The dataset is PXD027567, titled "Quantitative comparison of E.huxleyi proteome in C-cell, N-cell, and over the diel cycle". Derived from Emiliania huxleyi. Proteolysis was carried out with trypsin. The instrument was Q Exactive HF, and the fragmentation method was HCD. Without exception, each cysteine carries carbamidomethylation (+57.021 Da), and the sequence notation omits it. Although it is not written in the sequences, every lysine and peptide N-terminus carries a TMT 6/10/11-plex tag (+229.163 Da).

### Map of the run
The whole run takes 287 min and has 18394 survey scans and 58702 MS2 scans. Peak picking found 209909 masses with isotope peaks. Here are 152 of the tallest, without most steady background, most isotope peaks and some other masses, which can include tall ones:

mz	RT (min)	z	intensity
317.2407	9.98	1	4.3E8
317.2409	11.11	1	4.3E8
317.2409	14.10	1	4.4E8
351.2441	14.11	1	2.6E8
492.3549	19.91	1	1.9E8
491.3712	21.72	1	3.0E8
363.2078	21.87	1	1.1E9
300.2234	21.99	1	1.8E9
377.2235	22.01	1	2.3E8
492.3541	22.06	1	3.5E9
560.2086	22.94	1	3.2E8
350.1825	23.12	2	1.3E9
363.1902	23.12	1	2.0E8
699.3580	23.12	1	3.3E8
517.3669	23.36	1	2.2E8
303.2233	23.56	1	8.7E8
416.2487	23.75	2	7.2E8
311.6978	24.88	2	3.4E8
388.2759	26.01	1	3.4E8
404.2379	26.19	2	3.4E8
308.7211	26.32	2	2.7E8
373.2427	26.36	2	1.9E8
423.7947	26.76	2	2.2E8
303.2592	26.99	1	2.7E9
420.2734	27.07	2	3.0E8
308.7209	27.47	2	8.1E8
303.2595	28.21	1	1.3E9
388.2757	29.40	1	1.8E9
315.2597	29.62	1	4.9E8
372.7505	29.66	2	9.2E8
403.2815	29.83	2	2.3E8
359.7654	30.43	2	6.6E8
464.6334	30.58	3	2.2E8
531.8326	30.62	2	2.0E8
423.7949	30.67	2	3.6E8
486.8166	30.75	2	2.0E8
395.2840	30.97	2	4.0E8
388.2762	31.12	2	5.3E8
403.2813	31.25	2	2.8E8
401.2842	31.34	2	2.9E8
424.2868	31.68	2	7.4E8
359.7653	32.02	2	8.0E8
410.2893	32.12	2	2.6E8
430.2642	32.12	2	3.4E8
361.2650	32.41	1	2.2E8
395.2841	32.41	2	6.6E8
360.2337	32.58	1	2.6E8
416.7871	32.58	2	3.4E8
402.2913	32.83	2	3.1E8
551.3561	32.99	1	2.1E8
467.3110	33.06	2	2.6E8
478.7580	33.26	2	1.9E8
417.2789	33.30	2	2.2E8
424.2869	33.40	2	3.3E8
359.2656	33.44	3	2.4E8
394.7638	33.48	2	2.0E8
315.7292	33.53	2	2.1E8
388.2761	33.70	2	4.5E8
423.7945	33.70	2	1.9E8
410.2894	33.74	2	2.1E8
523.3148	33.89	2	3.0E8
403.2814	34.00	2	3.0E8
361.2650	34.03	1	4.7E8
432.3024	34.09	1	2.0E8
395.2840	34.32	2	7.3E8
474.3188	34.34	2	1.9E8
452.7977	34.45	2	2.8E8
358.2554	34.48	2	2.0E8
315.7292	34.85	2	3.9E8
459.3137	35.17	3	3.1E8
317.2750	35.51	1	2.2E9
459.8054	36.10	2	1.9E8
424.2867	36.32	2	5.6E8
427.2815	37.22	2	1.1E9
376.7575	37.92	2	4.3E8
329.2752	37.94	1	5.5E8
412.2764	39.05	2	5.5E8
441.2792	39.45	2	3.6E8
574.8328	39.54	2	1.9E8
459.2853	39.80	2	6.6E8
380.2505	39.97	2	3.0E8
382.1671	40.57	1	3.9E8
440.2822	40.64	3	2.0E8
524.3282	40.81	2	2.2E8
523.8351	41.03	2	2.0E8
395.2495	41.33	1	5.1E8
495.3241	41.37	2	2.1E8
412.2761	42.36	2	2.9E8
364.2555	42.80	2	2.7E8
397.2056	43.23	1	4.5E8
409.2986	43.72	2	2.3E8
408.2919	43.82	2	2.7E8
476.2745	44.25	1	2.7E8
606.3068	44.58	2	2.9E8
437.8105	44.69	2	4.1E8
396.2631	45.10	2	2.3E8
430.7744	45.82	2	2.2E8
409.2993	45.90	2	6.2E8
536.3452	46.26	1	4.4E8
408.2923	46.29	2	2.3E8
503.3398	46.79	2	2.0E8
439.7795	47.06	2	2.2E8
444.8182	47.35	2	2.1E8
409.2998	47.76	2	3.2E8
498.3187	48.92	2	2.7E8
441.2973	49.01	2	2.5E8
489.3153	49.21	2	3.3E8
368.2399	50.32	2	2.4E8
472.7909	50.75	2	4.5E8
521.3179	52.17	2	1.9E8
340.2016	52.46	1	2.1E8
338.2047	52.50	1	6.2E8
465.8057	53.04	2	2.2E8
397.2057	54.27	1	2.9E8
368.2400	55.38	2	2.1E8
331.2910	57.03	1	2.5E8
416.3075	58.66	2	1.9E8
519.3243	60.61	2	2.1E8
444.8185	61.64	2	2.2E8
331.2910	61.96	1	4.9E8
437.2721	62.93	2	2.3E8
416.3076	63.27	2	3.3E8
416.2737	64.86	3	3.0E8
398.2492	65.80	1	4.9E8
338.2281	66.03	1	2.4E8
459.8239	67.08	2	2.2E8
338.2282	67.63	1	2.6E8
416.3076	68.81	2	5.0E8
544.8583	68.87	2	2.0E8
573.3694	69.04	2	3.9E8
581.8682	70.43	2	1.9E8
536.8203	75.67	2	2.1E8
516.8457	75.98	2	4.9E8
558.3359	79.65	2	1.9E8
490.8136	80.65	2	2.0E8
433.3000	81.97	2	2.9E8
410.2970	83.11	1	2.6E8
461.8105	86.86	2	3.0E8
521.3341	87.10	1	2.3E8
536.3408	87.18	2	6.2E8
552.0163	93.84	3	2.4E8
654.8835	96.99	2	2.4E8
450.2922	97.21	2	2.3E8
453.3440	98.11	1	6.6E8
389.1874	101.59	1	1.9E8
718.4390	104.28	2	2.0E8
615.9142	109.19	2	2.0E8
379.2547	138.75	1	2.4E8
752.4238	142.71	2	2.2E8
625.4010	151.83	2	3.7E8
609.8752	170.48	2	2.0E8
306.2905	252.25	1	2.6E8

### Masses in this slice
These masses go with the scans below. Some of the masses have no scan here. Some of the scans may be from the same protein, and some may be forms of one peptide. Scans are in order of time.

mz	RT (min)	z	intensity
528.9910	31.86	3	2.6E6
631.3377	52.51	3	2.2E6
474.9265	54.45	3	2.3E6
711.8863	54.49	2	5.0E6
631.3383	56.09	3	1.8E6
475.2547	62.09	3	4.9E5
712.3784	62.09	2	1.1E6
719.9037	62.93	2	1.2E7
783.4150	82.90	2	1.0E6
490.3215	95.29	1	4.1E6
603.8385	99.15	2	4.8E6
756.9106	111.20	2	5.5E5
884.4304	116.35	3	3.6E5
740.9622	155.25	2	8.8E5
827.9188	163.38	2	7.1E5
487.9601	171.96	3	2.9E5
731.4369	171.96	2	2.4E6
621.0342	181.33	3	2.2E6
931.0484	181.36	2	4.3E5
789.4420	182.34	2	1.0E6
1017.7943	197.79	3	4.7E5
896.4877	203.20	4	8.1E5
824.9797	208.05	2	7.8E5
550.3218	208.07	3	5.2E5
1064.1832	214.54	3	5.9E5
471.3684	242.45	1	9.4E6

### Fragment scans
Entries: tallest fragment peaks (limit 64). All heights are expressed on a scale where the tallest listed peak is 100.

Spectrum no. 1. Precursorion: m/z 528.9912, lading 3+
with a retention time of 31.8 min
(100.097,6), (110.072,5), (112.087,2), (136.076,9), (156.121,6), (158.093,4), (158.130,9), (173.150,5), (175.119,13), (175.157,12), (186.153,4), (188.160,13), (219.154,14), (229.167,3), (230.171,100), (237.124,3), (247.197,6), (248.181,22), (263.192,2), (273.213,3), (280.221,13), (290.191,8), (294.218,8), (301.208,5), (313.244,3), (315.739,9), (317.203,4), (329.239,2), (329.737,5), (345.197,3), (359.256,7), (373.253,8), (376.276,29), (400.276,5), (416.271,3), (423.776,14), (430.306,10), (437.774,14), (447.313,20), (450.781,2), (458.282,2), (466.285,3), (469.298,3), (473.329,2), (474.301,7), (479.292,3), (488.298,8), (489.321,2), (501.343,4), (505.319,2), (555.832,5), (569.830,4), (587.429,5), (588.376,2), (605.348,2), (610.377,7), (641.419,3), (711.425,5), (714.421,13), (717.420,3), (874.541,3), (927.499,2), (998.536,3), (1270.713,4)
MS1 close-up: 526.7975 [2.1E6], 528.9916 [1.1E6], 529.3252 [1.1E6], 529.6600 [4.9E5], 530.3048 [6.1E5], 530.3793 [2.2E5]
Peak identities: no ion series assigned
Best candidate: unassigned

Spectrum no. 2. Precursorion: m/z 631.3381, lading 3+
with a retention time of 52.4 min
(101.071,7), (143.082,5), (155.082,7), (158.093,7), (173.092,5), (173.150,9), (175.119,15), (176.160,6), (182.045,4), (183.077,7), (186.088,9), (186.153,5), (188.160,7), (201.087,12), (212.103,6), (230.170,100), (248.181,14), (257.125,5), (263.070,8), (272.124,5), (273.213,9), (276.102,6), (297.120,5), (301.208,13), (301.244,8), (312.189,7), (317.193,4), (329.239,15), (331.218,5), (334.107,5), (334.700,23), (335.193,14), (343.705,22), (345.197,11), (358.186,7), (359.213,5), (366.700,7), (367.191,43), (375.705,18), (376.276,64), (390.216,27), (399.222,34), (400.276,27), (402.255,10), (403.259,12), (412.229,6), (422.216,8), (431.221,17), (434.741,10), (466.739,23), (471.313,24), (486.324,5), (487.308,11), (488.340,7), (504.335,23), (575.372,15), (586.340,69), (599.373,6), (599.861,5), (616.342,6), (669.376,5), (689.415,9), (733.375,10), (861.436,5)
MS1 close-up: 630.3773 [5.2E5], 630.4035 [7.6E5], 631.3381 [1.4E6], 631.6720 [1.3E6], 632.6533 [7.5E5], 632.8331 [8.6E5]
Peak identities: 376.276 y1 +K; 504.335 y2 +Q; 575.372 y3 +A; 689.415 y4 +N; 329.239 b1 +V; 400.276 b2 +A; 471.313 b3 +A; 586.340 b4 +D; 733.375 b5 +M(ox); 861.436 b6 +Q; 486.324 y2-H2O; 487.308 y2-NH3; 669.376 b5-CH4SO; 301.244 a1; 257.125 internal ANA; 272.124 internal AAE; 334.107 internal ADM(ox); 101.071 Q immonium; 230.170 tag ion
Best candidate: VAADM(ox)QAAEANAQK (near certain)
From: GH16 domain-containing protein (EMIHUDRAFT_450707, R1EMS4)

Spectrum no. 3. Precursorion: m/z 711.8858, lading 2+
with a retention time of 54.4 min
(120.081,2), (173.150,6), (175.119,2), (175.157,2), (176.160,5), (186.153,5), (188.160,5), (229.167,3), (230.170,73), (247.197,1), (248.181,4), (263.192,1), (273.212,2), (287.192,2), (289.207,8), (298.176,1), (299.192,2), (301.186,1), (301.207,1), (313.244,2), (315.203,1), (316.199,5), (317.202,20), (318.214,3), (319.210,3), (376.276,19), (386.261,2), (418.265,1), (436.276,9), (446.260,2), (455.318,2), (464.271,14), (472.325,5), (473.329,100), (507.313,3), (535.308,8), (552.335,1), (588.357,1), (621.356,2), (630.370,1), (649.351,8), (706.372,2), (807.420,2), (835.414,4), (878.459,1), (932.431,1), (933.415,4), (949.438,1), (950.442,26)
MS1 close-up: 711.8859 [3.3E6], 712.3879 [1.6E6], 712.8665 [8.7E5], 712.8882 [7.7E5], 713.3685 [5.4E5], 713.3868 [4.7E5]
Peak identities: 376.276 y1 +K; 473.329 y2 +P; 588.357 y3 +D; 317.202 b1 +S; 464.271 b2 +F; 535.308 b3 +A; 649.351 b4 +N; 706.372 b5 +G; 835.414 b6 +E; 950.442 b7 +D; 455.318 y2-H2O; 446.260 b2-H2O; 932.431 b7-H2O; 933.415 b7-NH3; 289.207 a1; 436.276 a2; 507.313 a3; 621.356 a4; 807.420 a6; 120.081 F immonium; 230.170 tag ion
Best candidate: SFANGEDPK (near certain)
From: GH16 domain-containing protein (EMIHUDRAFT_450707, R1EMS4)

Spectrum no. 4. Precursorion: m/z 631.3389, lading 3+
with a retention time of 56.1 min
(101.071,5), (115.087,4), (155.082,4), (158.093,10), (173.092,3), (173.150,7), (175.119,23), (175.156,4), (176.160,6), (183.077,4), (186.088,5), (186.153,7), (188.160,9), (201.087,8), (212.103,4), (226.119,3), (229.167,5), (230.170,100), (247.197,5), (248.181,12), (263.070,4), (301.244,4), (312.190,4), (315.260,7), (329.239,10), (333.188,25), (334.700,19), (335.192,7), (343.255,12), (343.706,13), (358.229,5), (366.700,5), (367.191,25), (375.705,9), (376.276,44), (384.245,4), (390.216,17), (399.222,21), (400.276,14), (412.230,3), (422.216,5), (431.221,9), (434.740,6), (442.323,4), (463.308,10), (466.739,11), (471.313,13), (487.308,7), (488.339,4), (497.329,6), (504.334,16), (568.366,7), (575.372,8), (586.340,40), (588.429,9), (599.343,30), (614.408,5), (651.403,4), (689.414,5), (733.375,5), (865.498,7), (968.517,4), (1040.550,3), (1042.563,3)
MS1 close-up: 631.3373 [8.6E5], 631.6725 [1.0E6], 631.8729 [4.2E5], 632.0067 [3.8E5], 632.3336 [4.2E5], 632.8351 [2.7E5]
The same precursor as scan 2, but 4 min later. The peaks in common include scan 2's b2, b3, b4, b5, y1, y2, y3 and y4.
Peak identities: 376.276 y1 +K; 504.334 y2 +Q; 575.372 y3 +A; 689.414 y4 +N; 329.239 b1 +V; 400.276 b2 +A; 471.313 b3 +A; 586.340 b4 +D; 733.375 b5 +M(ox); 487.308 y2-NH3; 301.244 a1; 101.071 Q immonium; 230.170 tag ion
Best candidate: VAADM(ox)QAAEANAQK (near certain)
From: GH16 domain-containing protein (EMIHUDRAFT_450707, R1EMS4)

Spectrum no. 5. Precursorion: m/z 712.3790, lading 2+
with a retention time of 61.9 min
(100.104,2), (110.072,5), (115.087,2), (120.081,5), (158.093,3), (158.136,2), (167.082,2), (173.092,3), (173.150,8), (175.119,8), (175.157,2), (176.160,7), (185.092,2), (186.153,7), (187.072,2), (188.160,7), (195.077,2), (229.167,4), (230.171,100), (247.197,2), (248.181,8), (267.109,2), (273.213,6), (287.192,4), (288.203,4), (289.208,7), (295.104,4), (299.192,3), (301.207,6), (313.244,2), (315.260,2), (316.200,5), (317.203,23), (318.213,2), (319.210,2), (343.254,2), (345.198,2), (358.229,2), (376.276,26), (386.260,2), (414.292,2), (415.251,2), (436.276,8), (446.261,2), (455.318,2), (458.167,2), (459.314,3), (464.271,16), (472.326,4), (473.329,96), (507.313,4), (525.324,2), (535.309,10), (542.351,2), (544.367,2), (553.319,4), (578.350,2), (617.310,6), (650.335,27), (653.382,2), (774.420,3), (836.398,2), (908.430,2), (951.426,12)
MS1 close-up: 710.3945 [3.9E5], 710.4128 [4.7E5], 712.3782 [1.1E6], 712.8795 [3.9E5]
Compared with scan 3, this peptide measures about 0.99 Da heavier. The peaks in common include scan 3's b1, b2, b3, y1 and y2. Moved by the same mass: scan 3's b4 to 650.335, b6 to 836.398, b7 to 951.426.
Peak identities: 376.276 y1 +K; 473.329 y2 +P; 774.420 y5 +GED; 317.203 b1 +S; 464.271 b2 +F; 535.309 b3 +A; 650.335 b4 +N(deam); 836.398 b6 +GE; 951.426 b7 +D; 455.318 y2-H2O; 446.261 b2-H2O; 289.208 a1; 436.276 a2; 507.313 a3; 187.072 internal AN(deam); 120.081 F immonium; 230.171 tag ion
Best candidate: SFAN(deam)GEDPK (near certain)
From: GH16 domain-containing protein (EMIHUDRAFT_450707, R1EMS4)

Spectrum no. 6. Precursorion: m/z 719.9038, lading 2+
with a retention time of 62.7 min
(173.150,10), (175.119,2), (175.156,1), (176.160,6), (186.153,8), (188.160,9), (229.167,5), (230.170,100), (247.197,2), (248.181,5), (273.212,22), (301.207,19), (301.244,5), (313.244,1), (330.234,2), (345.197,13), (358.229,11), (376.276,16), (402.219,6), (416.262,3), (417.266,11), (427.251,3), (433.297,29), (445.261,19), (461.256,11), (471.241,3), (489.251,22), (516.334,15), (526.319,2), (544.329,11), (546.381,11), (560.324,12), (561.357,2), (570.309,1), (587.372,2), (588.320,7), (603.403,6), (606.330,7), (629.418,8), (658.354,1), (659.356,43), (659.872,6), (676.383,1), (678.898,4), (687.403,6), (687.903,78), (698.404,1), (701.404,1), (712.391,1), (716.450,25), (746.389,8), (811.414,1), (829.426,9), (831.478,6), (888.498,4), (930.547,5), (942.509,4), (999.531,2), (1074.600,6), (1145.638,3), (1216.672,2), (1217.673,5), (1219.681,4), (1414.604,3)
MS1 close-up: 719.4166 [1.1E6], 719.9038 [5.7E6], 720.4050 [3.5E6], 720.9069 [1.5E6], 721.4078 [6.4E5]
Peak identities: no ion series assigned
Best candidate: not identified

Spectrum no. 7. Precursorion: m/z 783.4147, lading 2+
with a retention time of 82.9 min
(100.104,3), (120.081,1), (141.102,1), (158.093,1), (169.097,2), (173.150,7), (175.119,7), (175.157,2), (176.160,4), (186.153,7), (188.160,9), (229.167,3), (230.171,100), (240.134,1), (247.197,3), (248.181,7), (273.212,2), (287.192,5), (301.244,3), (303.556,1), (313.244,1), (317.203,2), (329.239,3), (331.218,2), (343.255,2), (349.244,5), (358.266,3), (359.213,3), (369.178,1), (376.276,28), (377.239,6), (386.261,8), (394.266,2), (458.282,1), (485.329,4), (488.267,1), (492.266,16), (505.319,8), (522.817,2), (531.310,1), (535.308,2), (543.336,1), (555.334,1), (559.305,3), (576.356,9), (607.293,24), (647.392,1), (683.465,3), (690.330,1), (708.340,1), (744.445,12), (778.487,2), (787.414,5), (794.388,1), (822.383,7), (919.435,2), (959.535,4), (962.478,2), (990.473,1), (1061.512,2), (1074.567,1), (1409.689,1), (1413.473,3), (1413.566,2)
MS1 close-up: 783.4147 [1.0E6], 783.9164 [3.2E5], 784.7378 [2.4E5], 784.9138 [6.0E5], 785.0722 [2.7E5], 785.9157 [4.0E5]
Peak identities: 376.276 y1 +K; 505.319 y2 +E; 576.356 y3 +A; 647.392 y4 +A; 744.445 y5 +P; 959.535 y7 +TN; 1074.567 y8 +D; 377.239 b1 +F; 492.266 b2 +D; 607.293 b3 +D; 708.340 b4 +T; 822.383 b5 +N; 919.435 b6 +P; 990.473 b7 +A; 1061.512 b8 +A; 358.266 y1-H2O; 690.330 b4-H2O; 349.244 a1; 794.388 a5; 962.478 a7; 240.134 internal PAA; 369.178 internal PAAE; 120.081 F immonium; 230.171 tag ion
Best candidate: FDDTNPAAEK (near certain)
From: glutamine--tRNA ligase (EHUX00137_LOCUS23424, A0A7S3WIS3)

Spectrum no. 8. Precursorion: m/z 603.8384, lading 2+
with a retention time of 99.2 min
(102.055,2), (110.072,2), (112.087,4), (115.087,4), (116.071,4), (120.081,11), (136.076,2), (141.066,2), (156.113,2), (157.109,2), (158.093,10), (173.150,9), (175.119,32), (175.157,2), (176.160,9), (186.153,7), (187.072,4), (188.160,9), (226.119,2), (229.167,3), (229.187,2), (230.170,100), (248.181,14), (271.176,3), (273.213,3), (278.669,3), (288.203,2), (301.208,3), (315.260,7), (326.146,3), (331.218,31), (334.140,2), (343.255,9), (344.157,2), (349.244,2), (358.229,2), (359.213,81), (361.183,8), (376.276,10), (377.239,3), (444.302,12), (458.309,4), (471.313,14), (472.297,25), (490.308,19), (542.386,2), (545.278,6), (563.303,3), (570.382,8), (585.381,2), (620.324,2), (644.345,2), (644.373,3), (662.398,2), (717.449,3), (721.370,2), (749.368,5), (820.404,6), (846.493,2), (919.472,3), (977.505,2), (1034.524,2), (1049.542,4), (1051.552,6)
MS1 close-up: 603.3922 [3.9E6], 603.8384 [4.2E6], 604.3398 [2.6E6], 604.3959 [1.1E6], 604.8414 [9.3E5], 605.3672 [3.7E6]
Peak identities: 175.119 y1 +R; 288.203 y2 +L; 458.309 y4 +AV; 644.373 y6 +GE; 377.239 b1 +F; 563.303 b3 +GE; 620.324 b4 +G; 749.368 b5 +E; 820.404 b6 +A; 919.472 b7 +V; 157.109 y1-H2O; 158.093 y1-NH3; 271.176 y2-NH3; 349.244 a1; 721.370 a5; 102.055 E immonium; 112.087 R-NH3 immonium; 120.081 F immonium; 230.170 tag ion
Best candidate: FGEGEAVLR (near certain)
From: glutamine--tRNA ligase (EHUX00137_LOCUS23424, A0A7S3WIS3)

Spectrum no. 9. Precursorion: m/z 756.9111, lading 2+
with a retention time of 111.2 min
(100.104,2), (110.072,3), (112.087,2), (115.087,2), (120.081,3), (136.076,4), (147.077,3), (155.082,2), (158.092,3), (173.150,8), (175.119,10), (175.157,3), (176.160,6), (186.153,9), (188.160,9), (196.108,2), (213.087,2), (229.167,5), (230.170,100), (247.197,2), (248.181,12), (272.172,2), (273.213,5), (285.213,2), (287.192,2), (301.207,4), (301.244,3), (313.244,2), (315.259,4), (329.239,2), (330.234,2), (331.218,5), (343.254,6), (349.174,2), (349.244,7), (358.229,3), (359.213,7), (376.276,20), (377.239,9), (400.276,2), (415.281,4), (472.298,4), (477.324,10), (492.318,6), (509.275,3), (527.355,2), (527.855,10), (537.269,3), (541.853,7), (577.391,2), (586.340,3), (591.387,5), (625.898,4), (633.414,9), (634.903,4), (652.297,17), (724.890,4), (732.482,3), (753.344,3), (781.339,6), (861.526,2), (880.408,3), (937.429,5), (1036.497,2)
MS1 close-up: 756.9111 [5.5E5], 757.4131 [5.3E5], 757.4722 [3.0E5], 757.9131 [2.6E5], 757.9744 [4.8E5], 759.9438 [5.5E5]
Peak identities: 376.276 y1 +K; 477.324 y2 +T; 633.414 y4 +GV; 732.482 y5 +V; 861.526 y6 +E; 377.239 b1 +F; 537.269 b2 +C; 652.297 b3 +D; 781.339 b4 +E; 880.408 b5 +V; 937.429 b6 +G; 1036.497 b7 +V; 358.229 y5-NH3 2+; 349.244 a1; 509.275 a2; 753.344 a4; 120.081 F immonium; 230.170 tag ion
Best candidate: FCDEVGVTK (near certain)
From: glutamine--tRNA ligase (EHUX00137_LOCUS23424, A0A7S3WIS3)

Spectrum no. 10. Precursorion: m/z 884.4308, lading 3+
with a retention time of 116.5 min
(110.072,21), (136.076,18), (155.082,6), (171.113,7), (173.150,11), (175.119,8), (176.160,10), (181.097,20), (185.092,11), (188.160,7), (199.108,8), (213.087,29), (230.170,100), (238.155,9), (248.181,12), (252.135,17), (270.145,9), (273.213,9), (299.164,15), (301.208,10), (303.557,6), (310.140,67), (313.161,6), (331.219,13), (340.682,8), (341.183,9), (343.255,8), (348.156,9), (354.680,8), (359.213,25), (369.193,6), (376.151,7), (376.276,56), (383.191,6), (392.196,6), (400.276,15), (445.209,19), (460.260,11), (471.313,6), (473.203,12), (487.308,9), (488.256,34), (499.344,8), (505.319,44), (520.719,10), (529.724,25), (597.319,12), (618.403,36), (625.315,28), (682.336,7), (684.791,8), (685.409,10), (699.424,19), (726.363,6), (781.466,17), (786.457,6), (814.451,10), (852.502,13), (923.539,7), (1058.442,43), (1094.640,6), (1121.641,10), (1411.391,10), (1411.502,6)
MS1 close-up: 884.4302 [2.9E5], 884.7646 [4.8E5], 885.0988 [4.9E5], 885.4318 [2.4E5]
Peak identities: 376.276 y1 +K; 505.319 y2 +E; 618.403 y3 +I; 781.466 y4 +Y; 852.502 y5 +A; 923.539 y6 +A; 1121.641 y8 +PT; 359.213 b1 +E; 488.256 b2 +E; 625.315 b3 +H; 313.161 b3 2+; 726.363 b4 +T; 392.196 b5 2+ +G; 1058.442 b7 +CD; 529.724 b7 2+; 487.308 y2-H2O; 354.680 b4-H2O 2+; 383.191 b5-H2O 2+; 520.719 b7-H2O 2+; 331.219 a1; 460.260 a2; 597.319 a3; 171.113 internal PT-CO; 181.097 internal PT-H2O; 185.092 internal DP-CO; 199.108 internal PT; 213.087 internal DP; 252.135 internal PTA-H2O; 270.145 internal PTA; 310.140 internal DPP; 341.183 internal PTAA; 376.151 internal PDY; 473.203 internal PPDY; 110.072 H immonium; 136.076 Y immonium; 230.170 tag ion
Best candidate: EEHTGCDPPDYPTAAYIEK (near certain)
From: GH16 domain-containing protein (EMIHUDRAFT_450707, R1EMS4)

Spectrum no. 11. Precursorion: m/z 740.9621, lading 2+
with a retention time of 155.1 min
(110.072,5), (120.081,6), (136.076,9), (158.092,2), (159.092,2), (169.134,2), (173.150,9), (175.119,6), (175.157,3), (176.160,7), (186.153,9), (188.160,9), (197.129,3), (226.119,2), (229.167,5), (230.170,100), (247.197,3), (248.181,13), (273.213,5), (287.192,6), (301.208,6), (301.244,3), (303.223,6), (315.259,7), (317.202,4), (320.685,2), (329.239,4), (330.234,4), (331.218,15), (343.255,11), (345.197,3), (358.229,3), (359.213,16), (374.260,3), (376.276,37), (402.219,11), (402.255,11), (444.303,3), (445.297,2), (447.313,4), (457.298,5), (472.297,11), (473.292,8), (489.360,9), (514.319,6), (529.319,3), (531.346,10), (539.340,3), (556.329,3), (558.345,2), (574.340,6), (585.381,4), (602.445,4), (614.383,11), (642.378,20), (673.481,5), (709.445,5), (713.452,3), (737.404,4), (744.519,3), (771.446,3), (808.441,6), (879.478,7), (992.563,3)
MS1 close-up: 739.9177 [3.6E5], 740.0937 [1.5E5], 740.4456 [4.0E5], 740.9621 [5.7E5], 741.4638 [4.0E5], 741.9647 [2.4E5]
Peak identities: 376.276 y1 +K; 489.360 y2 +L; 602.445 y3 +L; 673.481 y4 +A; 744.519 y5 +A; 331.218 b1 +T; 402.255 b2 +A; 473.292 b3 +A; 574.340 b4 +T; 737.404 b5 +Y; 808.441 b6 +A; 879.478 b7 +A; 992.563 b8 +L; 556.329 b4-H2O; 303.223 a1; 374.260 a2; 445.297 a3; 136.076 Y immonium; 230.170 tag ion
Best candidate: TAATYAALLK (near certain)
From: Pentacotripeptide-repeat region of PRORP domain-containing protein (EMIHUDRAFT_434622, R1F200)

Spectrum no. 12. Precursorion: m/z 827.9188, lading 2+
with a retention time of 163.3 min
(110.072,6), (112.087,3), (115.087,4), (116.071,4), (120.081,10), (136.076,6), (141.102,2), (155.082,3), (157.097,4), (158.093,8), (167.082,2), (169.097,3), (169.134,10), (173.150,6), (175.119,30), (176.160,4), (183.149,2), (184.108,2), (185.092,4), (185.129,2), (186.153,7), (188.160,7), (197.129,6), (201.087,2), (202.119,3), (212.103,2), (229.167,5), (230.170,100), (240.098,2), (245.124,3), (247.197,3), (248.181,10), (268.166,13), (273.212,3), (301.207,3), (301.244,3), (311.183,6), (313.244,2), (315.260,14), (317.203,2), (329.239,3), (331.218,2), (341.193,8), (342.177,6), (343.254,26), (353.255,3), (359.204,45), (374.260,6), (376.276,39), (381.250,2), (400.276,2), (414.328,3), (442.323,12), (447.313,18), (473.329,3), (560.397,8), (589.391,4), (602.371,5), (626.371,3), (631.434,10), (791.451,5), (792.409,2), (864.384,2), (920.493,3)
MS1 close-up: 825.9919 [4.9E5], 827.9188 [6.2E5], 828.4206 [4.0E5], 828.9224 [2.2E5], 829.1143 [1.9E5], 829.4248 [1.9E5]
Peak identities: 175.119 y1 +R; 359.204 y3 +PS; 864.384 y7; 343.254 b1 +L; 442.323 b2 +V; 589.391 b3 +F; 791.451 b5 +SD; 920.493 b6 +E; 158.093 y1-NH3; 245.124 y2-NH3; 341.193 y3-H2O; 342.177 y3-NH3; 315.260 a1; 414.328 a2; 112.087 R-NH3 immonium; 120.081 F immonium; 230.170 tag ion
Best candidate: LVFSDEFNDPSR (very likely)
From: GH16 domain-containing protein (EMIHUDRAFT_450707, R1EMS4)

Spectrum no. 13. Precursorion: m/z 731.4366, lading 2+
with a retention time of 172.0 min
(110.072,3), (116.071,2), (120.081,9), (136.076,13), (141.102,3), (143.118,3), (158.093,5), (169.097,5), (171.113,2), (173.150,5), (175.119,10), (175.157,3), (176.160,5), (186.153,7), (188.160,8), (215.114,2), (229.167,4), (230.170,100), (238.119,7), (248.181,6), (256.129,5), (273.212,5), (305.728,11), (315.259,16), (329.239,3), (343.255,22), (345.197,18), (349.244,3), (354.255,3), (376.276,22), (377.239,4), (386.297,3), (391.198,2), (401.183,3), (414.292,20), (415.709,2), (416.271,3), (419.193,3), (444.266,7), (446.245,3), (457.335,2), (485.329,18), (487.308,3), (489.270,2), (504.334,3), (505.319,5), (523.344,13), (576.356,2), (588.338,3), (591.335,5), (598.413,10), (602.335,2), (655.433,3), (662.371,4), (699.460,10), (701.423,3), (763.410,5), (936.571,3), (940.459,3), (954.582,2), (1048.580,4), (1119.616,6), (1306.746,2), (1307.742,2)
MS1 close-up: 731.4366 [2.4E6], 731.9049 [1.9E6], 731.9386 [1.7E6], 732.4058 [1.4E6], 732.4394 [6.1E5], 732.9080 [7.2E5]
Peak identities: 175.119 y1 +R; 763.410 y7; 489.270 y9 2+ +LT; 1048.580 y10 +A; 1119.616 y11 +A; 343.255 b1 +L; 414.292 b2 +A; 485.329 b3 +A; 598.413 b4 +L; 699.460 b5 +T; 954.582 b8 +PAS; 158.093 y1-NH3; 215.114 y2-NH3; 936.571 b8-H2O; 315.259 a1; 386.297 a2; 457.335 a3; 238.119 internal PAS-H2O; 256.129 internal PAS; 419.193 internal PASY; 136.076 Y immonium; 230.170 tag ion
Best candidate: LAALTPASYIGR (near certain)
From: Adenylosuccinate lyase PurB C-terminal domain-containing protein (EMIHUDRAFT_458298, R1EFT0)

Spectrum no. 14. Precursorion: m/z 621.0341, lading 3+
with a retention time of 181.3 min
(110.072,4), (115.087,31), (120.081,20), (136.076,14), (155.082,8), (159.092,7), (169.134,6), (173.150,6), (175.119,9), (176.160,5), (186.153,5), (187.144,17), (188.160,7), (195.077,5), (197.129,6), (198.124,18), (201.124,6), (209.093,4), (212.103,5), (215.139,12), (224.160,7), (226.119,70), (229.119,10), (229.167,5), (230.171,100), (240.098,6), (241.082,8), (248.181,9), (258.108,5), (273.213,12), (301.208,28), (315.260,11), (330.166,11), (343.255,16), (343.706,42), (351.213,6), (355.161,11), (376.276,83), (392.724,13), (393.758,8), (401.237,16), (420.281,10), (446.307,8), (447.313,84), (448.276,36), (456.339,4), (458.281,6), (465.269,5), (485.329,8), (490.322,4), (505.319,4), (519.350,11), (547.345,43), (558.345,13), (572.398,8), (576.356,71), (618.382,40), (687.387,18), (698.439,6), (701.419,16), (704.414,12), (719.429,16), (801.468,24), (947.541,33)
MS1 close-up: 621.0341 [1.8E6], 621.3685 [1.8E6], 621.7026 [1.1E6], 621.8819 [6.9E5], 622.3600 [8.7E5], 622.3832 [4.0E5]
Peak identities: 376.276 y1 +K; 447.313 y2 +A; 224.160 y2 2+; 576.356 y3 +E; 704.414 y4 +Q; 801.468 y5 +P; 401.237 y5 2+; 301.208 b1 +A; 448.276 b2 +F; 547.345 b3 +V; 618.382 b4 +A; 719.429 b5 +T; 947.541 b7 +LD; 558.345 y3-H2O; 687.387 y4-NH3; 343.706 y4-H2O 2+; 392.724 y5-NH3 2+; 701.419 b5-H2O; 273.213 a1; 420.281 a2; 519.350 a3; 187.144 internal TL-CO; 197.129 internal TL-H2O; 198.124 internal PQ-CO; 201.124 internal LD-CO; 215.139 internal TL; 226.119 internal PQ; 229.119 internal LD; 240.098 internal QE-H2O; 258.108 internal QE; 330.166 internal TLD; 355.161 internal PQE; 120.081 F immonium; 230.171 tag ion
Best candidate: AFVATLDIPQEAK (near certain)
From: Adenylosuccinate lyase PurB C-terminal domain-containing protein (EMIHUDRAFT_458298, R1EFT0)

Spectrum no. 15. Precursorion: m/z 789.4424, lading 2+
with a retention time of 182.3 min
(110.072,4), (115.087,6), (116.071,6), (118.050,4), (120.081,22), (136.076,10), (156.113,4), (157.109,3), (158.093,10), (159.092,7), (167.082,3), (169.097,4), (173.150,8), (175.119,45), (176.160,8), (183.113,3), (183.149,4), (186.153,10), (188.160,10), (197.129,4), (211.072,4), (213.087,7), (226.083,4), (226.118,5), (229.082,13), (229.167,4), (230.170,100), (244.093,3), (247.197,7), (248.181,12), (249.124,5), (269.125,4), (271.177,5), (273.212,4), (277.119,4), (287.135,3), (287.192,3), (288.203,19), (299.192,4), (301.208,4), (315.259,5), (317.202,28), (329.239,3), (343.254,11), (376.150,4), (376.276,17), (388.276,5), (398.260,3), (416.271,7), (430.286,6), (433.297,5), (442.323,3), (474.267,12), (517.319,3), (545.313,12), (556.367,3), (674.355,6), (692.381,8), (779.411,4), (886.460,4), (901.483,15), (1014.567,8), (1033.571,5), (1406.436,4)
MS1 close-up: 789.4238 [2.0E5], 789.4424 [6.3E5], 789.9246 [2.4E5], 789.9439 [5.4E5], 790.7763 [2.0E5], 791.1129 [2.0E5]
Peak identities: 175.119 y1 +R; 1033.571 y8; 317.202 b1 +S; 416.271 b2 +V; 545.313 b3 +E; 674.355 b4 +E; 901.483 b6 +NL; 1014.567 b7 +L; 157.109 y1-H2O; 158.093 y1-NH3; 287.135 y2-NH3; 398.260 b2-H2O; 388.276 a2; 517.319 a3; 120.081 F immonium; 230.170 tag ion
Best candidate: SVEENLLLFER (near certain)
From: glutamine--tRNA ligase (EHUX00137_LOCUS23424, A0A7S3WIS3)

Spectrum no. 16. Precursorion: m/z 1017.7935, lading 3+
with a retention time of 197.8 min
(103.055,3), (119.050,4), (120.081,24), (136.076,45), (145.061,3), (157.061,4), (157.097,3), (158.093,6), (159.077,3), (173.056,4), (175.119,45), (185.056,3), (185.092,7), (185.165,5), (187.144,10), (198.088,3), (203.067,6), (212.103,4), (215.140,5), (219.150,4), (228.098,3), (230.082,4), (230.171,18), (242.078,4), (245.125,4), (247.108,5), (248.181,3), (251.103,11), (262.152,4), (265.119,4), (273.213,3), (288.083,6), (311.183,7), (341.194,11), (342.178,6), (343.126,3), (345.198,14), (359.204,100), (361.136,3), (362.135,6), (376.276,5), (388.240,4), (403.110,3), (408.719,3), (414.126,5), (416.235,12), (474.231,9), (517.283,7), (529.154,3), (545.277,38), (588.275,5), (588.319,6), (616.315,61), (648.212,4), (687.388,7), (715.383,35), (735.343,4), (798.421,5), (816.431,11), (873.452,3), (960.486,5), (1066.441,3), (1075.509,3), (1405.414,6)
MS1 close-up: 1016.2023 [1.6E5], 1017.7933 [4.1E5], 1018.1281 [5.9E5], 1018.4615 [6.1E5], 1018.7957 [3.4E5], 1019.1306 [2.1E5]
Peak identities: 175.119 y1 +R; 262.152 y2 +S; 359.204 y3 +P; 474.231 y4 +D; 588.275 y5 +N; 735.343 y6 +F; 1066.441 y9 +SDE; 345.198 b1 +D; 416.235 b2 +A; 545.277 b3 +E; 616.315 b4 +A; 715.383 b5 +V; 816.431 b6 +T; 873.452 b7 +G; 960.486 b8 +S; 1075.509 b9 +D; 158.093 y1-NH3; 245.125 y2-NH3; 341.194 y3-H2O; 342.178 y3-NH3; 798.421 b6-H2O; 388.240 a2; 517.283 a3; 588.319 a4; 687.388 a5; 145.061 internal GS; 157.097 internal PS-CO; 159.077 internal TG; 173.056 internal DG; 185.056 internal SD-H2O; 185.092 internal PS; 187.144 internal TL-CO; 203.067 internal SD; 215.140 internal TL; 247.108 internal YT-H2O; 265.119 internal YT; 288.083 internal DGD; 361.136 internal TGSD; 403.110 internal DGDD; 120.081 F immonium; 136.076 Y immonium; 230.171 tag ion
Best candidate: DAEAVTGSDGDDYTLVFSDEFNDPSR (near certain)
From: GH16 domain-containing protein (EMIHUDRAFT_450707, R1EMS4)

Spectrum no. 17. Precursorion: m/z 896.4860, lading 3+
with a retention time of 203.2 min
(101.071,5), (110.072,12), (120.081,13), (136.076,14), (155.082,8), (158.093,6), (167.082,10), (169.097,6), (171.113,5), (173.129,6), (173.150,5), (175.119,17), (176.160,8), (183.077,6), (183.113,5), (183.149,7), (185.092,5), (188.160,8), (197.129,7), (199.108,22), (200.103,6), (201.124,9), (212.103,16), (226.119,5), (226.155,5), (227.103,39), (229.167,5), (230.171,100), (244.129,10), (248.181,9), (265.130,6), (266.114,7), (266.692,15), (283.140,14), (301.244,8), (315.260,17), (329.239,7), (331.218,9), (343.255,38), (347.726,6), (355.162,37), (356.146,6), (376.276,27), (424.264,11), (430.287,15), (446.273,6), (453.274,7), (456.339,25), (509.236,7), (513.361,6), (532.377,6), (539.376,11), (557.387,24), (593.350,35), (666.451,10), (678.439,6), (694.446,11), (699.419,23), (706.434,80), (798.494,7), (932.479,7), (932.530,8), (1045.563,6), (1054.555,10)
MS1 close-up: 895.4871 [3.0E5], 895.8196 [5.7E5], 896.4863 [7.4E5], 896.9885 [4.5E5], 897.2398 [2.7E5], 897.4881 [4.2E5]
Peak identities: 175.119 y1 +R; 446.273 y4 +SAL; 699.419 y7 +PGV; 1054.555 y10 +PEE; 331.218 b1 +T; 430.287 b2 +V; 593.350 b3 +Y; 706.434 b4 +L; 932.530 b6 +PE; 158.093 y1-NH3; 932.479 y18-H2O 2+; 678.439 a4; 226.119 internal GVS-H2O; 244.129 internal GVS; 355.162 internal PEQ; 356.146 internal PEE; 101.071 Q immonium; 136.076 Y immonium; 230.171 tag ion
Best candidate: TVYLPEQATVALDPEEPGVSALR with an M+3 precursor (very likely)
From: a variant or close relative of GH16 domain-containing protein (EMIHUDRAFT_450707, R1EMS4)

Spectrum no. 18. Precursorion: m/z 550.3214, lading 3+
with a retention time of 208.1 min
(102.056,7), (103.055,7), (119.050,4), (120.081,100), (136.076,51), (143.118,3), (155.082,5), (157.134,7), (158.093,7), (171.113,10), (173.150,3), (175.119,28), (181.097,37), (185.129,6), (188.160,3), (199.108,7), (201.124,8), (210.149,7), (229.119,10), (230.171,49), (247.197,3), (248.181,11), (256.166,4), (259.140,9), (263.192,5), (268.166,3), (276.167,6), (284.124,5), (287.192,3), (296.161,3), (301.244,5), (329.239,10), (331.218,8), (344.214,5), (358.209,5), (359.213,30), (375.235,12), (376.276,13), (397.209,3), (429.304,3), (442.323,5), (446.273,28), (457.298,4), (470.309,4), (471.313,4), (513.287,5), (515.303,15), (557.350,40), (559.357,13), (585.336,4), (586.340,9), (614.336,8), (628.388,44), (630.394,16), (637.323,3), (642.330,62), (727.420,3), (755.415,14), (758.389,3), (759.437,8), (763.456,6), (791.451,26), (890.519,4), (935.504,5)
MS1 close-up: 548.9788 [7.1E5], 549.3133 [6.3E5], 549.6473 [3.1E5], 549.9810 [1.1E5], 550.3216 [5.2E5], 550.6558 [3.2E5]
Peak identities: 175.119 y1 +R; 276.167 y2 +T; 375.235 y3 +V; 446.273 y4 +A; 559.357 y5 +I; 630.394 y6 +A; 759.437 y7 +E; 329.239 b1 +V; 442.323 b2 +L; 557.350 b3 +D; 628.388 b4 +A; 791.451 b5 +Y; 890.519 b6 +V; 158.093 y1-NH3; 259.140 y2-NH3; 358.209 y3-NH3; 301.244 a1; 763.456 a5; 256.166 internal AIA; 102.056 E immonium; 136.076 Y immonium; 230.171 tag ion
Best candidate: VLDAYVEAIAVTR (near certain)
From: Pentacotripeptide-repeat region of PRORP domain-containing protein (EMIHUDRAFT_434622, R1F200)

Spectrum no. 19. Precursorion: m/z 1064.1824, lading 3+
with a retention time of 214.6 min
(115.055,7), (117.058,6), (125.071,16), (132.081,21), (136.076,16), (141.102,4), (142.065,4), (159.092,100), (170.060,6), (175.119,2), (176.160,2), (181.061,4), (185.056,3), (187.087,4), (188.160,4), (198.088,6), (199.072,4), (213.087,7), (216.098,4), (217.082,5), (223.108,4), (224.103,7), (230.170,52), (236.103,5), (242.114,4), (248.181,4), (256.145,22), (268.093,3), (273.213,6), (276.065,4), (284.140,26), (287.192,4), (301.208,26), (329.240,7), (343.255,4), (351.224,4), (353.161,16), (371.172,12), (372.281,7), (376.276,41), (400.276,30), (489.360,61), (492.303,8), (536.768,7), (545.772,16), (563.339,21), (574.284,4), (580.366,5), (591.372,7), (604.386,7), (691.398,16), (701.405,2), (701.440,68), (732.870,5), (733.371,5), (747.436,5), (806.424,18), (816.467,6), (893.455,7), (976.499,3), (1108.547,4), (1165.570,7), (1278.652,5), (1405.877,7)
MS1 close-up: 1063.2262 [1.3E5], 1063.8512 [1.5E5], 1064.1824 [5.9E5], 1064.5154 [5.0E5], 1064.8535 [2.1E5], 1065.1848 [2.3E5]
Peak identities: 376.276 y1 +K; 489.360 y2 +L; 604.386 y3 +D; 701.440 y4 +P; 351.224 y4 2+; 816.467 y5 +D; 976.499 y6 +C; 301.208 b1 +A; 400.276 b2 +V; 563.339 b3 +Y; 691.398 b4 +Q; 806.424 b5 +D; 893.455 b6 +S; 1108.547 b8 +NT; 1165.570 b9 +G; 1278.652 b10 +L; 273.213 a1; 372.281 a2; 198.088 internal NT-H2O; 199.072 internal SE-H2O; 213.087 internal DP; 216.098 internal NT; 217.082 internal SE; 256.145 internal WP-CO; 276.065 internal CD; 284.140 internal WP; 353.161 internal PWS-H2O; 371.172 internal PWS; 136.076 Y immonium; 159.092 W immonium; 230.170 tag ion
Best candidate: AVYQDSNTGLWPWSYSECDPDLK with an M+1 precursor (near certain)
From: GH16 domain-containing protein (EMIHUDRAFT_450707, R1EMS4)

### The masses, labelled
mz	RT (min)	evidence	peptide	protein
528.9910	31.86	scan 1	not assigned	-
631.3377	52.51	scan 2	VAADM(ox)QAAEANAQK	GH16 domain-containing protein (R1EMS4)
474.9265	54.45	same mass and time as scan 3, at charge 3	SFANGEDPK	GH16 domain-containing protein (R1EMS4)
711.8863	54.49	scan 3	SFANGEDPK	GH16 domain-containing protein (R1EMS4)
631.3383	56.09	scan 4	VAADM(ox)QAAEANAQK	GH16 domain-containing protein (R1EMS4)
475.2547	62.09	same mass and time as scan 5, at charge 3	SFAN(deam)GEDPK	GH16 domain-containing protein (R1EMS4)
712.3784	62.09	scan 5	SFAN(deam)GEDPK	GH16 domain-containing protein (R1EMS4)
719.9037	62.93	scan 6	not assigned	-
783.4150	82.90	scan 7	FDDTNPAAEK	glutamine--tRNA ligase (A0A7S3WIS3)
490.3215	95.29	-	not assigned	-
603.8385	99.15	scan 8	FGEGEAVLR	glutamine--tRNA ligase (A0A7S3WIS3)
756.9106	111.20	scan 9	FCDEVGVTK	glutamine--tRNA ligase (A0A7S3WIS3)
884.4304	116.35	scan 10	EEHTGCDPPDYPTAAYIEK	GH16 domain-containing protein (R1EMS4)
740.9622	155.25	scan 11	TAATYAALLK	Pentacotripeptide-repeat region of PRORP domain-containing protein (R1F200)
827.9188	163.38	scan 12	LVFSDEFNDPSR	GH16 domain-containing protein (R1EMS4)
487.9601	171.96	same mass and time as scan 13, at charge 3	LAALTPASYIGR	Adenylosuccinate lyase PurB C-terminal domain-containing protein (R1EFT0)
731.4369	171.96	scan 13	LAALTPASYIGR	Adenylosuccinate lyase PurB C-terminal domain-containing protein (R1EFT0)
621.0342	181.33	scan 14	AFVATLDIPQEAK	Adenylosuccinate lyase PurB C-terminal domain-containing protein (R1EFT0)
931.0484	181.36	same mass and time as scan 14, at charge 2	AFVATLDIPQEAK	Adenylosuccinate lyase PurB C-terminal domain-containing protein (R1EFT0)
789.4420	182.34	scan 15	SVEENLLLFER	glutamine--tRNA ligase (A0A7S3WIS3)
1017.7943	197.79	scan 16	DAEAVTGSDGDDYTLVFSDEFNDPSR	GH16 domain-containing protein (R1EMS4)
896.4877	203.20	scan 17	TVYLPEQATVALDPEEPGVSALR with an M+3 precursor	a variant or close relative of GH16 domain-containing protein (R1EMS4)
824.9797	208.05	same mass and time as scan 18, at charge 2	VLDAYVEAIAVTR	Pentacotripeptide-repeat region of PRORP domain-containing protein (R1F200)
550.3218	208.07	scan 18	VLDAYVEAIAVTR	Pentacotripeptide-repeat region of PRORP domain-containing protein (R1F200)
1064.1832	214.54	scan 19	AVYQDSNTGLWPWSYSECDPDLK with an M+1 precursor	GH16 domain-containing protein (R1EMS4)
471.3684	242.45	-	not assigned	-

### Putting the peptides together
- Scans 2, 3, 4, 5, 10, 12, 16, 17 and 19: 7 peptides of GH16 domain-containing protein (EMIHUDRAFT_450707, R1EMS4) or of its close relatives.
- Scans 7, 8, 9 and 15: 4 peptides of glutamine--tRNA ligase (EHUX00137_LOCUS23424, A0A7S3WIS3). These scans cover residues 200-209, 303-313, 319-327 and 465-473 of its 624 residues.
- Scans 11 and 18: 2 peptides of Pentacotripeptide-repeat region of PRORP domain-containing protein (EMIHUDRAFT_434622, R1F200). These scans cover residues 159-171 and 193-202 of its 286 residues.
- Scans 13 and 14: 2 peptides of Adenylosuccinate lyase PurB C-terminal domain-containing protein (EMIHUDRAFT_458298, R1EFT0). These scans cover residues 48-60 and 63-74 of its 82 residues.